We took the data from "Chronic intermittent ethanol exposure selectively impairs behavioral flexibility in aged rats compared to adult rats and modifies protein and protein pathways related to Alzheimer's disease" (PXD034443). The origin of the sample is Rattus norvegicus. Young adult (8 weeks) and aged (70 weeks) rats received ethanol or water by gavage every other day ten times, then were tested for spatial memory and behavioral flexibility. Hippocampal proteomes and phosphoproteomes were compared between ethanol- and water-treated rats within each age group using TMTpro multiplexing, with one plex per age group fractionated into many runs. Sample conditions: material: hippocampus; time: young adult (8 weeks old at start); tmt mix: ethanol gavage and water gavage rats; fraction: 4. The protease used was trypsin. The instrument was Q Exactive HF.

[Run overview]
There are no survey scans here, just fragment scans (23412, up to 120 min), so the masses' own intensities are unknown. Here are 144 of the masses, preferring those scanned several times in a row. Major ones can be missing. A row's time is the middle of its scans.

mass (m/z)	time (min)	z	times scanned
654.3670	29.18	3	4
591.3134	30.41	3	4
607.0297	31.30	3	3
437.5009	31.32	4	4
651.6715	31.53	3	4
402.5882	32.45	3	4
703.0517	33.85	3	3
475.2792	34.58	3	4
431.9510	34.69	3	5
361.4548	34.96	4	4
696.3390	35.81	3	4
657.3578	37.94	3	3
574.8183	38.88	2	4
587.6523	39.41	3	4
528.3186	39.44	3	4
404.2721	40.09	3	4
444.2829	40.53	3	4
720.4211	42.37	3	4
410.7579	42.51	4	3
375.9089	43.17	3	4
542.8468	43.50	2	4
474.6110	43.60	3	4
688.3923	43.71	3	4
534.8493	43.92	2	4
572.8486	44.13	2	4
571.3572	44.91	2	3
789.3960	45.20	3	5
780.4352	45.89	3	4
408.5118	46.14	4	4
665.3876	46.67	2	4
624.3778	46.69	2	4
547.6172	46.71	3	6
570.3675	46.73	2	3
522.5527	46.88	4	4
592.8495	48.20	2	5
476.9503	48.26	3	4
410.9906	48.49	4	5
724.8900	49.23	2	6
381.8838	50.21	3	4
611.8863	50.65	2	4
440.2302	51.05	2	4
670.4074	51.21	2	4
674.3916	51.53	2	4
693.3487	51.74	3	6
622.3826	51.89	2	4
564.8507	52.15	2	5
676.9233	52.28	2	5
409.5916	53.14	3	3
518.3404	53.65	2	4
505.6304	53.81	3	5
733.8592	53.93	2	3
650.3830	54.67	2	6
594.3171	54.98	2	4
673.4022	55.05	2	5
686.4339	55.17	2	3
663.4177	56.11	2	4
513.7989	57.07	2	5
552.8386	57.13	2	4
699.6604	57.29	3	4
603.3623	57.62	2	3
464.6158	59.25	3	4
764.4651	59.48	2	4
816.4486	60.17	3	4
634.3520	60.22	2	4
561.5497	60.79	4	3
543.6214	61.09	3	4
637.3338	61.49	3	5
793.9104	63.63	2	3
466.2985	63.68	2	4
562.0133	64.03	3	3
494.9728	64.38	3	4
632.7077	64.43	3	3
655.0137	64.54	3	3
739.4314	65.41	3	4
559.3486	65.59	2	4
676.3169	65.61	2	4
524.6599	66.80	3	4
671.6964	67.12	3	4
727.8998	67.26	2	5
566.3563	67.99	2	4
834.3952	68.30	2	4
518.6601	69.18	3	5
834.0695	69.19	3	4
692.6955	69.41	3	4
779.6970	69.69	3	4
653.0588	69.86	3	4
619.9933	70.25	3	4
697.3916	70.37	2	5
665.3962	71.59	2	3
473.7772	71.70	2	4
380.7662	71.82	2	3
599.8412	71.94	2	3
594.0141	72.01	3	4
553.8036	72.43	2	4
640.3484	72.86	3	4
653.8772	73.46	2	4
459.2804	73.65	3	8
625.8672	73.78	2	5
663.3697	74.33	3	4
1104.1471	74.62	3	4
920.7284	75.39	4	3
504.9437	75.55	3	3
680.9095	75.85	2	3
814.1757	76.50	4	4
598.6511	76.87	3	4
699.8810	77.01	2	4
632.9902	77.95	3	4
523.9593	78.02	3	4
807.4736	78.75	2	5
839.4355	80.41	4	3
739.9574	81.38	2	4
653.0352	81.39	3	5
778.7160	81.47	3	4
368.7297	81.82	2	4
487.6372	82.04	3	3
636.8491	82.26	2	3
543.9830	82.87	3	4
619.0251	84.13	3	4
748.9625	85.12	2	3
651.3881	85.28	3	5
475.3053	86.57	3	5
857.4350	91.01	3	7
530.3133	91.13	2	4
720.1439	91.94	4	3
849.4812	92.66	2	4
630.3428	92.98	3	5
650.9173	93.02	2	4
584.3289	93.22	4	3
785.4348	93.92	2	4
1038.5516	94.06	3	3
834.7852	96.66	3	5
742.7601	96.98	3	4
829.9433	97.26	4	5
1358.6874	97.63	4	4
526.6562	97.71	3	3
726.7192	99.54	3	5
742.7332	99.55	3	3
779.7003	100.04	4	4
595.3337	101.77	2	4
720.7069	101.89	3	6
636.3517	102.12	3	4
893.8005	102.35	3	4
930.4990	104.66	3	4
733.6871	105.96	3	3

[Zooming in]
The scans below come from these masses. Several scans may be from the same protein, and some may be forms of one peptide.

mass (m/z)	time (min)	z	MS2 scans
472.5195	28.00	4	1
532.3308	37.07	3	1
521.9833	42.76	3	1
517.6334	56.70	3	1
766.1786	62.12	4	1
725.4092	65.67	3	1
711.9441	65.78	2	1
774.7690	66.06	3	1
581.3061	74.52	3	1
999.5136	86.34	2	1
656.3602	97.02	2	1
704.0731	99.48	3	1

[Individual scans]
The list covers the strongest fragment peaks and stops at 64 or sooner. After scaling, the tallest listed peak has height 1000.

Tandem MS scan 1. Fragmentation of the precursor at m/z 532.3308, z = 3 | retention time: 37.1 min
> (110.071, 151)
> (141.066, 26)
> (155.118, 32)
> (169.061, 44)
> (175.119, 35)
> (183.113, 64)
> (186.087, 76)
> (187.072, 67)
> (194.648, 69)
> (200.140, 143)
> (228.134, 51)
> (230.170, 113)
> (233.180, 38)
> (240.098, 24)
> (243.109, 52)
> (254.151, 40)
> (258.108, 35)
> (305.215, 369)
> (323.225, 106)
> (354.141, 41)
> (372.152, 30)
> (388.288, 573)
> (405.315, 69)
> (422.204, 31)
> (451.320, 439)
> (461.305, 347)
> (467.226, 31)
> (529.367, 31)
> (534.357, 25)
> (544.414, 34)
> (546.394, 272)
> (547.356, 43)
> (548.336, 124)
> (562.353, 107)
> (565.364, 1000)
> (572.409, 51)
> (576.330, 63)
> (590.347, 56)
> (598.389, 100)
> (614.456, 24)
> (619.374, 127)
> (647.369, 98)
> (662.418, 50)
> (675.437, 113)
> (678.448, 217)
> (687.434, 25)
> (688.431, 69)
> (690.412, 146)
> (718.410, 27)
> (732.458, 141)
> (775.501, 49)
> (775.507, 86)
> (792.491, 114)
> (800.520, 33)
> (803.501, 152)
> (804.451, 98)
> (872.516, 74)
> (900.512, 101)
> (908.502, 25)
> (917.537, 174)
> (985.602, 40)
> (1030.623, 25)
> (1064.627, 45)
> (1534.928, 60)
Peptide candidates:
  LK[TMTpro]EGANINK[TMTpro] | 0.99
Ions assigned: [(565.364, "y(2)"), (451.320, "y(1)"), (305.215, "whole tag"), (546.394, "b(2)"), (678.448, "y(3)"), (917.537, "b(6)"), (803.501, "b(5)"), (690.412, "internal K[TMTpro]EGA"), (200.140, "internal NI-CO"), (732.458, "b(4)"), (619.374, "internal K[TMTpro]EG"), (548.336, "y(2)-NH3"), (792.491, "y(4)"), (675.437, "b(3)"), (562.353, "internal K[TMTpro]E"), (900.512, "b(6)-NH3"), (186.087, "internal AN"), (187.072, "internal EG"), (243.109, "internal GAN"), (228.134, "internal NI"), (775.501, "a(5)"), (169.061, "internal EG-H2O"), (547.356, "y(2)-H2O"), (258.108, "internal EGA"), (529.367, "b(2)-NH3"), (372.152, "internal EGAN"), (534.357, "internal K[TMTpro]E-CO"), (1030.623, "b(7)"), (240.098, "internal EGA-H2O")]

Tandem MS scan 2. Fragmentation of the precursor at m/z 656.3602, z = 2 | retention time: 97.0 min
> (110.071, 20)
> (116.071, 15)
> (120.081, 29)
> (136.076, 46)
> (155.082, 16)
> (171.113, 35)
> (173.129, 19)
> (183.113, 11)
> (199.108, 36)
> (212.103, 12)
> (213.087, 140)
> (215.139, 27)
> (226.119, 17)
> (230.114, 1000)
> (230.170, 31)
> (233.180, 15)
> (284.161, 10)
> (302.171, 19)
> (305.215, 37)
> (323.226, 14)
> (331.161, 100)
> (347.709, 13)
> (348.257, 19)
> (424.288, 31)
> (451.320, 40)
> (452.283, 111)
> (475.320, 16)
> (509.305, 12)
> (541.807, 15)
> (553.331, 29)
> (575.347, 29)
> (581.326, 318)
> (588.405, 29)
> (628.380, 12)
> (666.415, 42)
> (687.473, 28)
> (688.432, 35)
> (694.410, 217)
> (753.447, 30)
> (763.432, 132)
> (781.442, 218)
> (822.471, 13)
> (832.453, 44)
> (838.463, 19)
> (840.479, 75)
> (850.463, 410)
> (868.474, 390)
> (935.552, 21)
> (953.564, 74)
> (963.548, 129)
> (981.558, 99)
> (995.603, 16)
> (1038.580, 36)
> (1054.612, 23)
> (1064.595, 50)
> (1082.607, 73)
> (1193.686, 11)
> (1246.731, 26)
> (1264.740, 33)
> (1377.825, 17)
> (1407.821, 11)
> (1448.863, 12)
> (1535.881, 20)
Peptide candidates:
  [TMTpro]-FELSSITPN | 0.99
Ions assigned: [(230.114, "y(2)"), (850.463, "b(5)-H2O"), (868.474, "b(5)"), (581.326, "b(2)"), (781.442, "b(4)"), (694.410, "b(3)"), (213.087, "y(2)-NH3"), (763.432, "b(4)-H2O"), (963.548, "b(6)-H2O"), (452.283, "b(1)"), (331.161, "y(3)"), (981.558, "b(6)"), (840.479, "a(5)"), (953.564, "a(6)"), (1082.607, "b(7)"), (1064.595, "b(7)-H2O"), (666.415, "a(3)"), (305.215, "whole tag"), (199.108, "internal TP"), (171.113, "internal TP-CO"), (424.288, "a(1)"), (753.447, "a(4)"), (120.081, "Imm-F"), (553.331, "a(2)"), (215.139, "internal IT"), (1054.612, "a(7)"), (302.171, "internal SIT"), (212.103, "y(2)-H2O"), (284.161, "internal SIT-H2O")]

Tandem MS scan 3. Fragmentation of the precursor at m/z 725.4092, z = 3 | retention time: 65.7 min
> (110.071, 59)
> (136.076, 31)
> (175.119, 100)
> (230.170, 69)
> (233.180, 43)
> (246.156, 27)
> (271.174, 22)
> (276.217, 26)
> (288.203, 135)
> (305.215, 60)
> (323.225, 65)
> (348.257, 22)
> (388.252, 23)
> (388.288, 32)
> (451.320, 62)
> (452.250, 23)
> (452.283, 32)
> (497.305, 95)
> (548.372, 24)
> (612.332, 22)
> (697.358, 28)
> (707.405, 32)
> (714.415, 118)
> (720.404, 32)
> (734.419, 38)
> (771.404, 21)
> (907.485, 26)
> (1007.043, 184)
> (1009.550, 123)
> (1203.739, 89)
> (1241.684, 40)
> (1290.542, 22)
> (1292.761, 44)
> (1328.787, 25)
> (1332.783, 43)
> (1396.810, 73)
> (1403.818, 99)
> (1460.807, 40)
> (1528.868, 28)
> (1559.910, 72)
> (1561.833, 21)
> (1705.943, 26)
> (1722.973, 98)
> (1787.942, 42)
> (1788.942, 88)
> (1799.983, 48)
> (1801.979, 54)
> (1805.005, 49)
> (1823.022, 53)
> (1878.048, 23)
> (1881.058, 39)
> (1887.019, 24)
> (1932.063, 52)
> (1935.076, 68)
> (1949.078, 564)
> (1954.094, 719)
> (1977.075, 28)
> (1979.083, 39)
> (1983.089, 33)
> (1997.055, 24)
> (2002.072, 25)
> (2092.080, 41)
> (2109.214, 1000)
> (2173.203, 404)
Peptide candidates:
  [TMTpro]-M[Oxidation]YGVAEGK[TMTpro]PLSELR | 0.99
Ions assigned: [(288.203, "y(2)"), (714.415, "y(6)"), (175.119, "y(1)"), (1403.818, "y(10)"), (1722.973, "y(13)"), (1203.739, "y(8)"), (1396.810, "b(8)-CH4SO"), (1559.910, "y(12)"), (305.215, "whole tag"), (1823.022, "b(12)-CH4SO"), (1332.783, "y(9)"), (1460.807, "b(8)"), (1983.089, "b(13)-NH3"), (707.405, "b(4)-CH4SO"), (136.076, "Imm-Y"), (1705.943, "y(13)-NH3"), (907.485, "b(6)-CH4SO"), (1887.019, "b(12)"), (452.250, "b(1)"), (271.174, "y(2)-NH3"), (771.404, "b(4)")]

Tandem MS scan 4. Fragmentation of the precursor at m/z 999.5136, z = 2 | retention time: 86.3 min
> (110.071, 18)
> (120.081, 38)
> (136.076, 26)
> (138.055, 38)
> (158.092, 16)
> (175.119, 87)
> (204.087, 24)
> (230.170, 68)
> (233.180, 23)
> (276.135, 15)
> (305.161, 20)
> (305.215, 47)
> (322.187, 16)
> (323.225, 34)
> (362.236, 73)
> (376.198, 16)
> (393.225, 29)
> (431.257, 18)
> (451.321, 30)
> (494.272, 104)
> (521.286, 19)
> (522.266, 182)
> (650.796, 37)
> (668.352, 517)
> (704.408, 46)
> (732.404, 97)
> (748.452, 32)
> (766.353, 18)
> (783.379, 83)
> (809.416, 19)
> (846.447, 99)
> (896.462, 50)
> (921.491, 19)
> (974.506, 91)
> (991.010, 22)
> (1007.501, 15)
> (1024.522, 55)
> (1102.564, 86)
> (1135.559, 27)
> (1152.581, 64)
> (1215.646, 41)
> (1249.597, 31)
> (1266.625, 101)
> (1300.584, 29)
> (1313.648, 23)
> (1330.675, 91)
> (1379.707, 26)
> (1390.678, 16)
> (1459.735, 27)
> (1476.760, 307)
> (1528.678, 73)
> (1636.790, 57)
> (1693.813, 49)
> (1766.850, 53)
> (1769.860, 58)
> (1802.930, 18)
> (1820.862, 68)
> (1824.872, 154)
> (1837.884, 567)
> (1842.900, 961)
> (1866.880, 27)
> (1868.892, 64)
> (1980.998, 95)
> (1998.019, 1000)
Peptide candidates:
  [TMTpro]-GC[Carbamidomethyl]PLNQQIDFQAFR | 0.99
Ions assigned: [(1998.019, "prec"), (668.352, "y(5)"), (1476.760, "y(12)"), (522.266, "b(2)"), (494.272, "a(2)"), (1266.625, "y(10)"), (846.447, "b(5)"), (732.404, "b(4)"), (1330.675, "b(9)"), (974.506, "b(6)"), (175.119, "y(1)"), (1102.564, "b(7)"), (783.379, "y(6)"), (362.236, "b(1)"), (1152.581, "y(9)"), (1636.790, "y(13)"), (1024.522, "y(8)"), (896.462, "y(7)"), (305.215, "whole tag"), (704.408, "a(4)"), (1215.646, "b(8)"), (120.081, "Imm-F"), (1249.597, "y(10)-NH3"), (393.225, "y(3)"), (1135.559, "y(9)-NH3"), (1459.735, "b(10)-H2O"), (1379.707, "y(11)"), (1313.648, "b(9)-NH3"), (305.161, "y(2)-NH3"), (521.286, "y(4)"), (766.353, "y(6)-NH3"), (322.187, "y(2)"), (158.092, "y(1)-NH3"), (376.198, "y(3)-NH3"), (1007.501, "y(8)-NH3"), (276.135, "internal FQ")]

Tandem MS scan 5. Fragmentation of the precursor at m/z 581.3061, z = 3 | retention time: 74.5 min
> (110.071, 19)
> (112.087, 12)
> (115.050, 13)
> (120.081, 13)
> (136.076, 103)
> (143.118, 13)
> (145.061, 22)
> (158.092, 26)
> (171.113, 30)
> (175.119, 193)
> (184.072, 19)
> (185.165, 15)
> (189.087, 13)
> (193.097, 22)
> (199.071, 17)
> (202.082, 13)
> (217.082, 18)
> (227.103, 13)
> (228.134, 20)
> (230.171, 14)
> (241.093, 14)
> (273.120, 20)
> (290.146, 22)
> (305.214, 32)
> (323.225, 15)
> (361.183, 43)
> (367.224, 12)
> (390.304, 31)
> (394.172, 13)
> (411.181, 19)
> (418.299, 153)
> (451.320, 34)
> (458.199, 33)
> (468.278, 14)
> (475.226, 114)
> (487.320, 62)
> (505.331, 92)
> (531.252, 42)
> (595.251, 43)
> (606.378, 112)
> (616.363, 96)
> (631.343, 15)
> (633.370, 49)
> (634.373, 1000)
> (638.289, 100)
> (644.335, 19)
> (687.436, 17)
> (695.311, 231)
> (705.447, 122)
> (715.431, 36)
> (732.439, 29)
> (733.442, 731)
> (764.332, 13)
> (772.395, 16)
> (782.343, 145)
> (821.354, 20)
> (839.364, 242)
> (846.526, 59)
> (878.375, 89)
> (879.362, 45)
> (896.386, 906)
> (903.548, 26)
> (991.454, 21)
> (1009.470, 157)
Peptide candidates:
  [TMTpro]-ISEVLGGSGYNADR | 0.99
Ions assigned: [(634.373, "b(3)"), (896.386, "y(9)"), (733.442, "b(4)"), (839.364, "y(8)"), (695.311, "y(6)"), (175.119, "y(1)"), (1009.470, "y(10)"), (418.299, "b(1)"), (782.343, "y(7)"), (705.447, "a(4)"), (475.226, "y(4)"), (606.378, "a(3)"), (136.076, "Imm-Y"), (638.289, "y(5)"), (616.363, "b(3)-H2O"), (505.331, "b(2)"), (878.375, "y(9)-H2O"), (487.320, "b(2)-H2O"), (846.526, "b(5)"), (879.362, "y(9)-NH3"), (361.183, "y(3)"), (715.431, "b(4)-H2O"), (458.199, "y(4)-NH3"), (305.214, "whole tag"), (390.304, "a(1)"), (171.113, "internal LG"), (158.092, "y(1)-NH3"), (903.548, "b(6)"), (290.146, "y(2)"), (145.061, "internal GS"), (991.454, "y(10)-H2O"), (273.120, "y(2)-NH3"), (228.134, "internal LGG"), (821.354, "y(8)-H2O"), (184.072, "internal GGS-H2O"), (411.181, "y(8)-H2O^2"), (217.082, "internal SE"), (199.071, "internal SE-H2O"), (189.087, "internal SE-CO"), (202.082, "internal GGS"), (143.118, "internal LG-CO"), (115.050, "internal GG"), (764.332, "y(7)-H2O"), (112.087, "Imm-R-NH3")]

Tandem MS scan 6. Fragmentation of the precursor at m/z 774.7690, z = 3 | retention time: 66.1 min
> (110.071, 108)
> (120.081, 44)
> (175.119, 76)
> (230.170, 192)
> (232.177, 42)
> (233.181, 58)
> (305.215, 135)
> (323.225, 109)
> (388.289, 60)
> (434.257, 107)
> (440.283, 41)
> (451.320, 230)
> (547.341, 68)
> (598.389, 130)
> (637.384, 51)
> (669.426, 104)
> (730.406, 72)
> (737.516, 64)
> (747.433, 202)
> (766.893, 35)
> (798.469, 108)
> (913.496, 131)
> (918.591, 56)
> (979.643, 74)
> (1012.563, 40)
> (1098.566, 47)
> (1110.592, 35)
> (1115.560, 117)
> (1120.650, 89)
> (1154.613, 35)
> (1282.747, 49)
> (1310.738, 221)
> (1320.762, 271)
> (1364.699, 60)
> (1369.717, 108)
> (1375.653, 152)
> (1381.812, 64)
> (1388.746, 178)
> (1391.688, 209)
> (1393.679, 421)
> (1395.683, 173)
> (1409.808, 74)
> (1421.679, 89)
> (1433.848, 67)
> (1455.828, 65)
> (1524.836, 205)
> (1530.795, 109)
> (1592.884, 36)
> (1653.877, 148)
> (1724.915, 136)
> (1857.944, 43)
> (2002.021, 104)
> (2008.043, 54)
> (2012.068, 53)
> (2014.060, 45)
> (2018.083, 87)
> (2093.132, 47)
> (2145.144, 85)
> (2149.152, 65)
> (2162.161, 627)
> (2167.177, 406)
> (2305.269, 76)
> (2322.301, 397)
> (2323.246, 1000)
Peptide candidates:
  [TMTpro]-K[TMTpro]LEC[Carbamidomethyl]GNVDEAFK[TMTpro] | 0.99
Ions assigned: [(2322.301, "prec"), (451.320, "y(1)"), (1310.738, "b(6)"), (1524.836, "b(8)"), (1653.877, "b(9)"), (1724.915, "b(10)"), (305.215, "whole tag"), (913.496, "y(5)"), (598.389, "y(2)"), (798.469, "y(4)"), (669.426, "y(3)"), (979.643, "b(3)"), (1409.808, "b(7)"), (737.516, "b(1)"), (1381.812, "a(7)"), (1282.747, "a(6)"), (120.081, "Imm-F"), (1012.563, "y(6)")]

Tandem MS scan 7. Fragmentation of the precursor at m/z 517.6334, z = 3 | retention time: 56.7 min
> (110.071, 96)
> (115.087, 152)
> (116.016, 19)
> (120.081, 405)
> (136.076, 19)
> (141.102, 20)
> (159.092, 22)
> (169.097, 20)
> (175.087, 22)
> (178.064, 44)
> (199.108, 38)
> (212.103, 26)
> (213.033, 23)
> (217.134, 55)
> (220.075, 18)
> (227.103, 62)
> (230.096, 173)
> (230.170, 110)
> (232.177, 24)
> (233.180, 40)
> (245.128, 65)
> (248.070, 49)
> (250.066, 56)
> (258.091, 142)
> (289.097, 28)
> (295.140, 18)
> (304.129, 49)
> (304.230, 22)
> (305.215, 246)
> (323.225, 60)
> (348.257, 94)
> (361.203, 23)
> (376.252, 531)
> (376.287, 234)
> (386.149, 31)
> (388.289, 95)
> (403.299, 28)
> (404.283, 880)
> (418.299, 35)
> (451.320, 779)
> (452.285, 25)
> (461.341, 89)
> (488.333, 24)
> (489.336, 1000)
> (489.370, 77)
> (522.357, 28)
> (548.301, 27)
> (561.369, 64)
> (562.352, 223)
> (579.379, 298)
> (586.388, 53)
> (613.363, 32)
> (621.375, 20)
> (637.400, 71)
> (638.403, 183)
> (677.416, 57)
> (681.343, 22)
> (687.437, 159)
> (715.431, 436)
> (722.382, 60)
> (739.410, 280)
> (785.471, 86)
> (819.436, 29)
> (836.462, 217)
Peptide candidates:
  [TMTpro]-ALPEPC[Carbamidomethyl]QK[TMTpro] | 0.99
Ions assigned: [(489.336, "b(2)"), (451.320, "y(1)"), (376.252, "b(1)"), (715.431, "b(4)"), (579.379, "y(2)"), (739.410, "y(3)"), (305.215, "whole tag"), (562.352, "y(2)-NH3"), (836.462, "y(4)"), (230.096, "internal PC[Carbamidomethyl]-CO"), (687.437, "a(4)"), (258.091, "internal PC[Carbamidomethyl]"), (348.257, "a(1)"), (461.341, "a(2)"), (561.369, "y(2)-H2O"), (227.103, "internal PE"), (722.382, "y(3)-NH3"), (586.388, "b(3)"), (199.108, "internal PE-CO"), (386.149, "internal PC[Carbamidomethyl]Q"), (819.436, "y(4)-NH3"), (289.097, "internal C[Carbamidomethyl]Q")]

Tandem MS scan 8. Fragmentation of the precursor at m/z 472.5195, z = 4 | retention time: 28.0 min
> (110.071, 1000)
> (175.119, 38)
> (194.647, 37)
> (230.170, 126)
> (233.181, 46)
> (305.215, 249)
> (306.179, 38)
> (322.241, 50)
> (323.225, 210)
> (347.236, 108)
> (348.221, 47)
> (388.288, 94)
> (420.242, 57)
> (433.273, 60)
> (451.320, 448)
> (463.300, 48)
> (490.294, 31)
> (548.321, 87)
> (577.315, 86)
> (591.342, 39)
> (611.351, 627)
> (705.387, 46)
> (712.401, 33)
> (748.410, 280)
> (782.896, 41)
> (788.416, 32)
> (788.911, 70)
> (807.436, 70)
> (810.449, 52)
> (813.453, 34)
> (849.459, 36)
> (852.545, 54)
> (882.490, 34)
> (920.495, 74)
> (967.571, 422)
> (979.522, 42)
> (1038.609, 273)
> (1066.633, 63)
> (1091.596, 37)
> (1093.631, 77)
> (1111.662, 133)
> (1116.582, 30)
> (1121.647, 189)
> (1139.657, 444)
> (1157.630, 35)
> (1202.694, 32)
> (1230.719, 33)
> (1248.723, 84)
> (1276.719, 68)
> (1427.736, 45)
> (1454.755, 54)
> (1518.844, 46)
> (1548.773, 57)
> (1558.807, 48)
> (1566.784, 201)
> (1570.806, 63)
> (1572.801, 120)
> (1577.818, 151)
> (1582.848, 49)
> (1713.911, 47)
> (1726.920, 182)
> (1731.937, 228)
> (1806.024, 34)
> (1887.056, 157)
Peptide candidates:
  [TMTpro]-DK[TMTpro]DATHC[Carbamidomethyl]K[TMTpro] | 0.99
Ions assigned: [(110.071, "Imm-H"), (611.351, "y(2)"), (451.320, "y(1)"), (1139.657, "b(5)"), (967.571, "b(3)"), (748.410, "y(3)"), (1038.609, "b(4)"), (305.215, "whole tag"), (1121.647, "b(5)-H2O"), (1887.056, "prec"), (1111.662, "a(5)"), (1248.723, "a(6)"), (920.495, "y(5)"), (1276.719, "b(6)"), (420.242, "b(1)"), (852.545, "b(2)"), (306.179, "y(2)^2"), (849.459, "y(4)")]

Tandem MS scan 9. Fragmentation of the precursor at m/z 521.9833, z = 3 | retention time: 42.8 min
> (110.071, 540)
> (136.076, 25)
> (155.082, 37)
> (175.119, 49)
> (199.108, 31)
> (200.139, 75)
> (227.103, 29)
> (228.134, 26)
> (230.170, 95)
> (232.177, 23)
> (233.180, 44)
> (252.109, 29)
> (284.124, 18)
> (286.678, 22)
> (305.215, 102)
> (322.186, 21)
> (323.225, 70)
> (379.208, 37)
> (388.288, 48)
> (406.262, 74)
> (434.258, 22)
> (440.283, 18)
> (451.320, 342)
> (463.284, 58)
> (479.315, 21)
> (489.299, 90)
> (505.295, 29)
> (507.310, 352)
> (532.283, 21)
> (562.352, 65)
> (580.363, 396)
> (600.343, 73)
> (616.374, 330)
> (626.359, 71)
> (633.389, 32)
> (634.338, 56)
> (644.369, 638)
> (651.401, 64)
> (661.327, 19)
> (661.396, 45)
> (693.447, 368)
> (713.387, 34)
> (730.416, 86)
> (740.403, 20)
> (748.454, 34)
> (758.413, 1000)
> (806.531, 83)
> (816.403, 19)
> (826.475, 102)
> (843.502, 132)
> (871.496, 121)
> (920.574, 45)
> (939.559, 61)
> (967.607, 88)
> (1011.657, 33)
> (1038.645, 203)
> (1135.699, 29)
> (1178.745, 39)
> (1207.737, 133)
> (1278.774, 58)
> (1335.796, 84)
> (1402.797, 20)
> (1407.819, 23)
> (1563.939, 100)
Peptide candidates:
  [TMTpro]-TTHNIIEK[TMTpro] | 0.99
Ions assigned: [(758.413, "b(4)"), (644.369, "b(3)"), (110.071, "Imm-H"), (580.363, "y(2)"), (693.447, "y(3)"), (507.310, "b(2)"), (451.320, "y(1)"), (616.374, "a(3)"), (843.502, "a(5)"), (871.496, "b(5)"), (305.215, "whole tag"), (1563.939, "prec"), (489.299, "b(2)-H2O"), (730.416, "a(4)"), (806.531, "y(4)"), (200.139, "internal NI-CO"), (406.262, "b(1)"), (626.359, "b(3)-H2O"), (562.352, "y(2)-H2O"), (920.574, "y(5)"), (252.109, "internal HN"), (228.134, "internal NI"), (479.315, "a(2)"), (740.403, "b(4)-H2O")]

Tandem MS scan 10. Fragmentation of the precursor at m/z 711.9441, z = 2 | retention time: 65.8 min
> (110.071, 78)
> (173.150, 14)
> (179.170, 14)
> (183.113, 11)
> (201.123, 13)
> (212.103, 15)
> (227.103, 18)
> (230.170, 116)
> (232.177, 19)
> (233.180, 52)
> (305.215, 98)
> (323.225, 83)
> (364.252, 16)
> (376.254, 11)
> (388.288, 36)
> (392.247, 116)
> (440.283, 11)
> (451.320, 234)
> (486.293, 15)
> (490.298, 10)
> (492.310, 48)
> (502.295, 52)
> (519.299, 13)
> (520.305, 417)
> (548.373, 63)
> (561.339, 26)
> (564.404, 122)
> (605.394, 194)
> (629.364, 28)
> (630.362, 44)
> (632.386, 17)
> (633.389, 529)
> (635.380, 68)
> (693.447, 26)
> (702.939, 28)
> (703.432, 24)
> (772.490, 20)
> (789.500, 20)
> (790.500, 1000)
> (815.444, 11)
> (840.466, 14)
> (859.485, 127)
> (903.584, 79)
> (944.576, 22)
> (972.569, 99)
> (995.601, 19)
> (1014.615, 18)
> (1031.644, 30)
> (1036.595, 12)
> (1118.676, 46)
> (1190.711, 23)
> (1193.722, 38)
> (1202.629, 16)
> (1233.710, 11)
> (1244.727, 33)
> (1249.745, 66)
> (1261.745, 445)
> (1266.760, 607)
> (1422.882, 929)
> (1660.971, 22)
Peptide candidates:
  [TMTpro]-SQIPEIK[TMTpro] | 0.99
Ions assigned: [(790.500, "y(4)"), (1422.882, "prec"), (633.389, "b(3)"), (520.305, "b(2)"), (451.320, "y(1)"), (605.394, "a(3)"), (859.485, "b(5)"), (564.404, "y(2)"), (392.247, "b(1)"), (972.569, "b(6)"), (305.215, "whole tag"), (903.584, "y(5)"), (502.295, "b(2)-H2O"), (492.310, "a(2)"), (1031.644, "y(6)"), (702.939, "prec-H2O^2"), (693.447, "y(3)"), (703.432, "prec-NH3^2"), (944.576, "a(6)"), (772.490, "y(4)-H2O"), (227.103, "internal PE"), (1014.615, "y(6)-NH3"), (364.252, "a(1)")]

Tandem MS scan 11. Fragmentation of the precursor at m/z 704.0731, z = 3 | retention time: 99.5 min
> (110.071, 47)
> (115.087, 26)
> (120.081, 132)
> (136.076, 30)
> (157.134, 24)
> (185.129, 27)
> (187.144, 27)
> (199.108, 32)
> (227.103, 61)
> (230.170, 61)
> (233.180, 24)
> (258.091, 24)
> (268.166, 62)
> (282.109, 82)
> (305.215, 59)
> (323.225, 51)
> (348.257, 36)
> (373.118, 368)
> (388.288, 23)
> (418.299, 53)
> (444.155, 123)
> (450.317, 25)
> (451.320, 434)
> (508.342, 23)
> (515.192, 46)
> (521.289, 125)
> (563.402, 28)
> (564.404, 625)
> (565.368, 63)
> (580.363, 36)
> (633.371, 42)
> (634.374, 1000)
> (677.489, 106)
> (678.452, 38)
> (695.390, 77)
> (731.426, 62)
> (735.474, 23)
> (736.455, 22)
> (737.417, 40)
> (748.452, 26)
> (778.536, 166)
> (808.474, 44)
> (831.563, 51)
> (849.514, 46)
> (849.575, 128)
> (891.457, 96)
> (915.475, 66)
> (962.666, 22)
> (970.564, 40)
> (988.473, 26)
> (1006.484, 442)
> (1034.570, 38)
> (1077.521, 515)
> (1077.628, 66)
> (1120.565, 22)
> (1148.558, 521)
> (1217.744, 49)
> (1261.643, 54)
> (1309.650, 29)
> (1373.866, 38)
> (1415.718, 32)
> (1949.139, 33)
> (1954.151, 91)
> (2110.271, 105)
Peptide candidates:
  [TMTpro]-TDLPC[Carbamidomethyl]DAAIATILK[TMTpro] | 0.99
Ions assigned: [(634.374, "b(3)"), (564.404, "y(2)"), (1148.558, "b(8)"), (1077.521, "b(7)"), (1006.484, "b(6)"), (451.320, "y(1)"), (373.118, "internal PC[Carbamidomethyl]D"), (778.536, "y(4)"), (849.575, "y(5)"), (521.289, "b(2)"), (444.155, "internal PC[Carbamidomethyl]DA"), (677.489, "y(3)"), (891.457, "b(5)"), (731.426, "b(4)"), (305.215, "whole tag"), (1261.643, "b(9)"), (831.563, "y(5)-H2O"), (515.192, "internal PC[Carbamidomethyl]DAA"), (1415.718, "b(11)-H2O"), (185.129, "internal AI"), (988.473, "b(6)-H2O"), (258.091, "internal PC[Carbamidomethyl]"), (157.134, "internal AI-CO"), (508.342, "y(7)-H2O^2"), (962.666, "y(6)"), (1120.565, "a(8)")]

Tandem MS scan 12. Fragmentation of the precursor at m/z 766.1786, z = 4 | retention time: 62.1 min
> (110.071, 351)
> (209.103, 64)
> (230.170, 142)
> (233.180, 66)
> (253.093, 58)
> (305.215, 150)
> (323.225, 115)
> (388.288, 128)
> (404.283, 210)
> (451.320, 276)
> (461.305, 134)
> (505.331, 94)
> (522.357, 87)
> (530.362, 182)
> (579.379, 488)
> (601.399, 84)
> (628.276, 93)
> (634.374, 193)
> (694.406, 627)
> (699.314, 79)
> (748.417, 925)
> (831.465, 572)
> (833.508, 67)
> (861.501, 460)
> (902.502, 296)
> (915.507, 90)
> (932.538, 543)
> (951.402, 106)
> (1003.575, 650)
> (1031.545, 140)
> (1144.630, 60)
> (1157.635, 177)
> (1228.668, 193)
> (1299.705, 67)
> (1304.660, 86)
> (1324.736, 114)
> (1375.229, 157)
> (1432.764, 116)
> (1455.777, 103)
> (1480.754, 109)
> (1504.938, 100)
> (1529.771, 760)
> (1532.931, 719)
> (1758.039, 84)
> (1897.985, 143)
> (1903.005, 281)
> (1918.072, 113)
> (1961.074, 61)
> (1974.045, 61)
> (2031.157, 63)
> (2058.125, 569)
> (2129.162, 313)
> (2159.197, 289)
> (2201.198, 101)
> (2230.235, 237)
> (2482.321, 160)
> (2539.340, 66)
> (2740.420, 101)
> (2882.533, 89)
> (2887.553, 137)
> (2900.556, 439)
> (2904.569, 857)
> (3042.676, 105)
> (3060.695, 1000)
Peptide candidates:
  [TMTpro]-VTENLAAPK[TMTpro]PGAC[Carbamidomethyl]LEAHDGAK[TMTpro] | 0.99
Ions assigned: [(748.417, "b(4)"), (1529.771, "y(12)"), (1532.931, "b(9)"), (1003.575, "b(7)"), (694.406, "y(4)"), (831.465, "y(5)"), (932.538, "b(6)"), (579.379, "y(3)"), (861.501, "b(5)"), (110.071, "Imm-H"), (902.502, "y(6)"), (451.320, "y(1)"), (404.283, "b(1)"), (634.374, "b(3)"), (530.362, "internal PK[TMTpro]"), (305.215, "whole tag"), (1031.545, "y(7)"), (1918.072, "b(13)"), (2201.198, "y(16)"), (1504.938, "a(9)"), (505.331, "b(2)"), (628.276, "internal PGAC[Carbamidomethyl]LE"), (915.507, "b(6)-NH3"), (522.357, "y(2)"), (1304.660, "y(9)"), (1758.039, "b(12)"), (601.399, "internal APK[TMTpro]"), (833.508, "a(5)"), (2539.340, "y(19)-H2O"), (209.103, "internal AH"), (2031.157, "b(14)"), (1144.630, "y(8)"), (253.093, "internal HD")]

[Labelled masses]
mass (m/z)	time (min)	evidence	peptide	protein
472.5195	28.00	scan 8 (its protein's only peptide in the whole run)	[TMTpro]-DK[TMTpro]DATHC[Carbamidomethyl]K[TMTpro]	Rufy2 (rests on one peptide)
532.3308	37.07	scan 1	LK[TMTpro]EGANINK[TMTpro]	Kif1a (or a close relative)
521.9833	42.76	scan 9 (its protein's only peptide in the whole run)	[TMTpro]-TTHNIIEK[TMTpro]	Srebf2 (rests on one peptide)
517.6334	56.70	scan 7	[TMTpro]-ALPEPC[Carbamidomethyl]QK[TMTpro]	Nacad
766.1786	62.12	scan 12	[TMTpro]-VTENLAAPK[TMTpro]PGAC[Carbamidomethyl]LEAHDGAK[TMTpro]	Nacad
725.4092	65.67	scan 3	[TMTpro]-M[Oxidation]YGVAEGK[TMTpro]PLSELR	Tigar
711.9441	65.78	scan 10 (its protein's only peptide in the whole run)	[TMTpro]-SQIPEIK[TMTpro]	Vbp1 (rests on one peptide)
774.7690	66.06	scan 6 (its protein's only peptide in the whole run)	[TMTpro]-K[TMTpro]LEC[Carbamidomethyl]GNVDEAFK[TMTpro]	Aox1 (rests on one peptide)
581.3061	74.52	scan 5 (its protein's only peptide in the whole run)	[TMTpro]-ISEVLGGSGYNADR	Efr3b (rests on one peptide)
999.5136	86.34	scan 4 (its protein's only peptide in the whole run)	[TMTpro]-GC[Carbamidomethyl]PLNQQIDFQAFR	Rgma (rests on one peptide)
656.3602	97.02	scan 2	[TMTpro]-FELSSITPN	Tigar
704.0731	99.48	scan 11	[TMTpro]-TDLPC[Carbamidomethyl]DAAIATILK[TMTpro]	Nacad

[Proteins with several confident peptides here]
- Scans 2 and 3: 2 peptides of Fructose-2,6-bisphosphatase TIGAR (Tigar, A0A0G2K8S8). These scans cover residues 91-104 and 224-232 of its 268 residues.
- Scans 7, 11 and 12: 3 peptides of NAC alpha domain containing (Nacad, A0ABK0L8A8). These scans cover residues 76-89, 567-574 and 1160-1180 of its 1670 residues.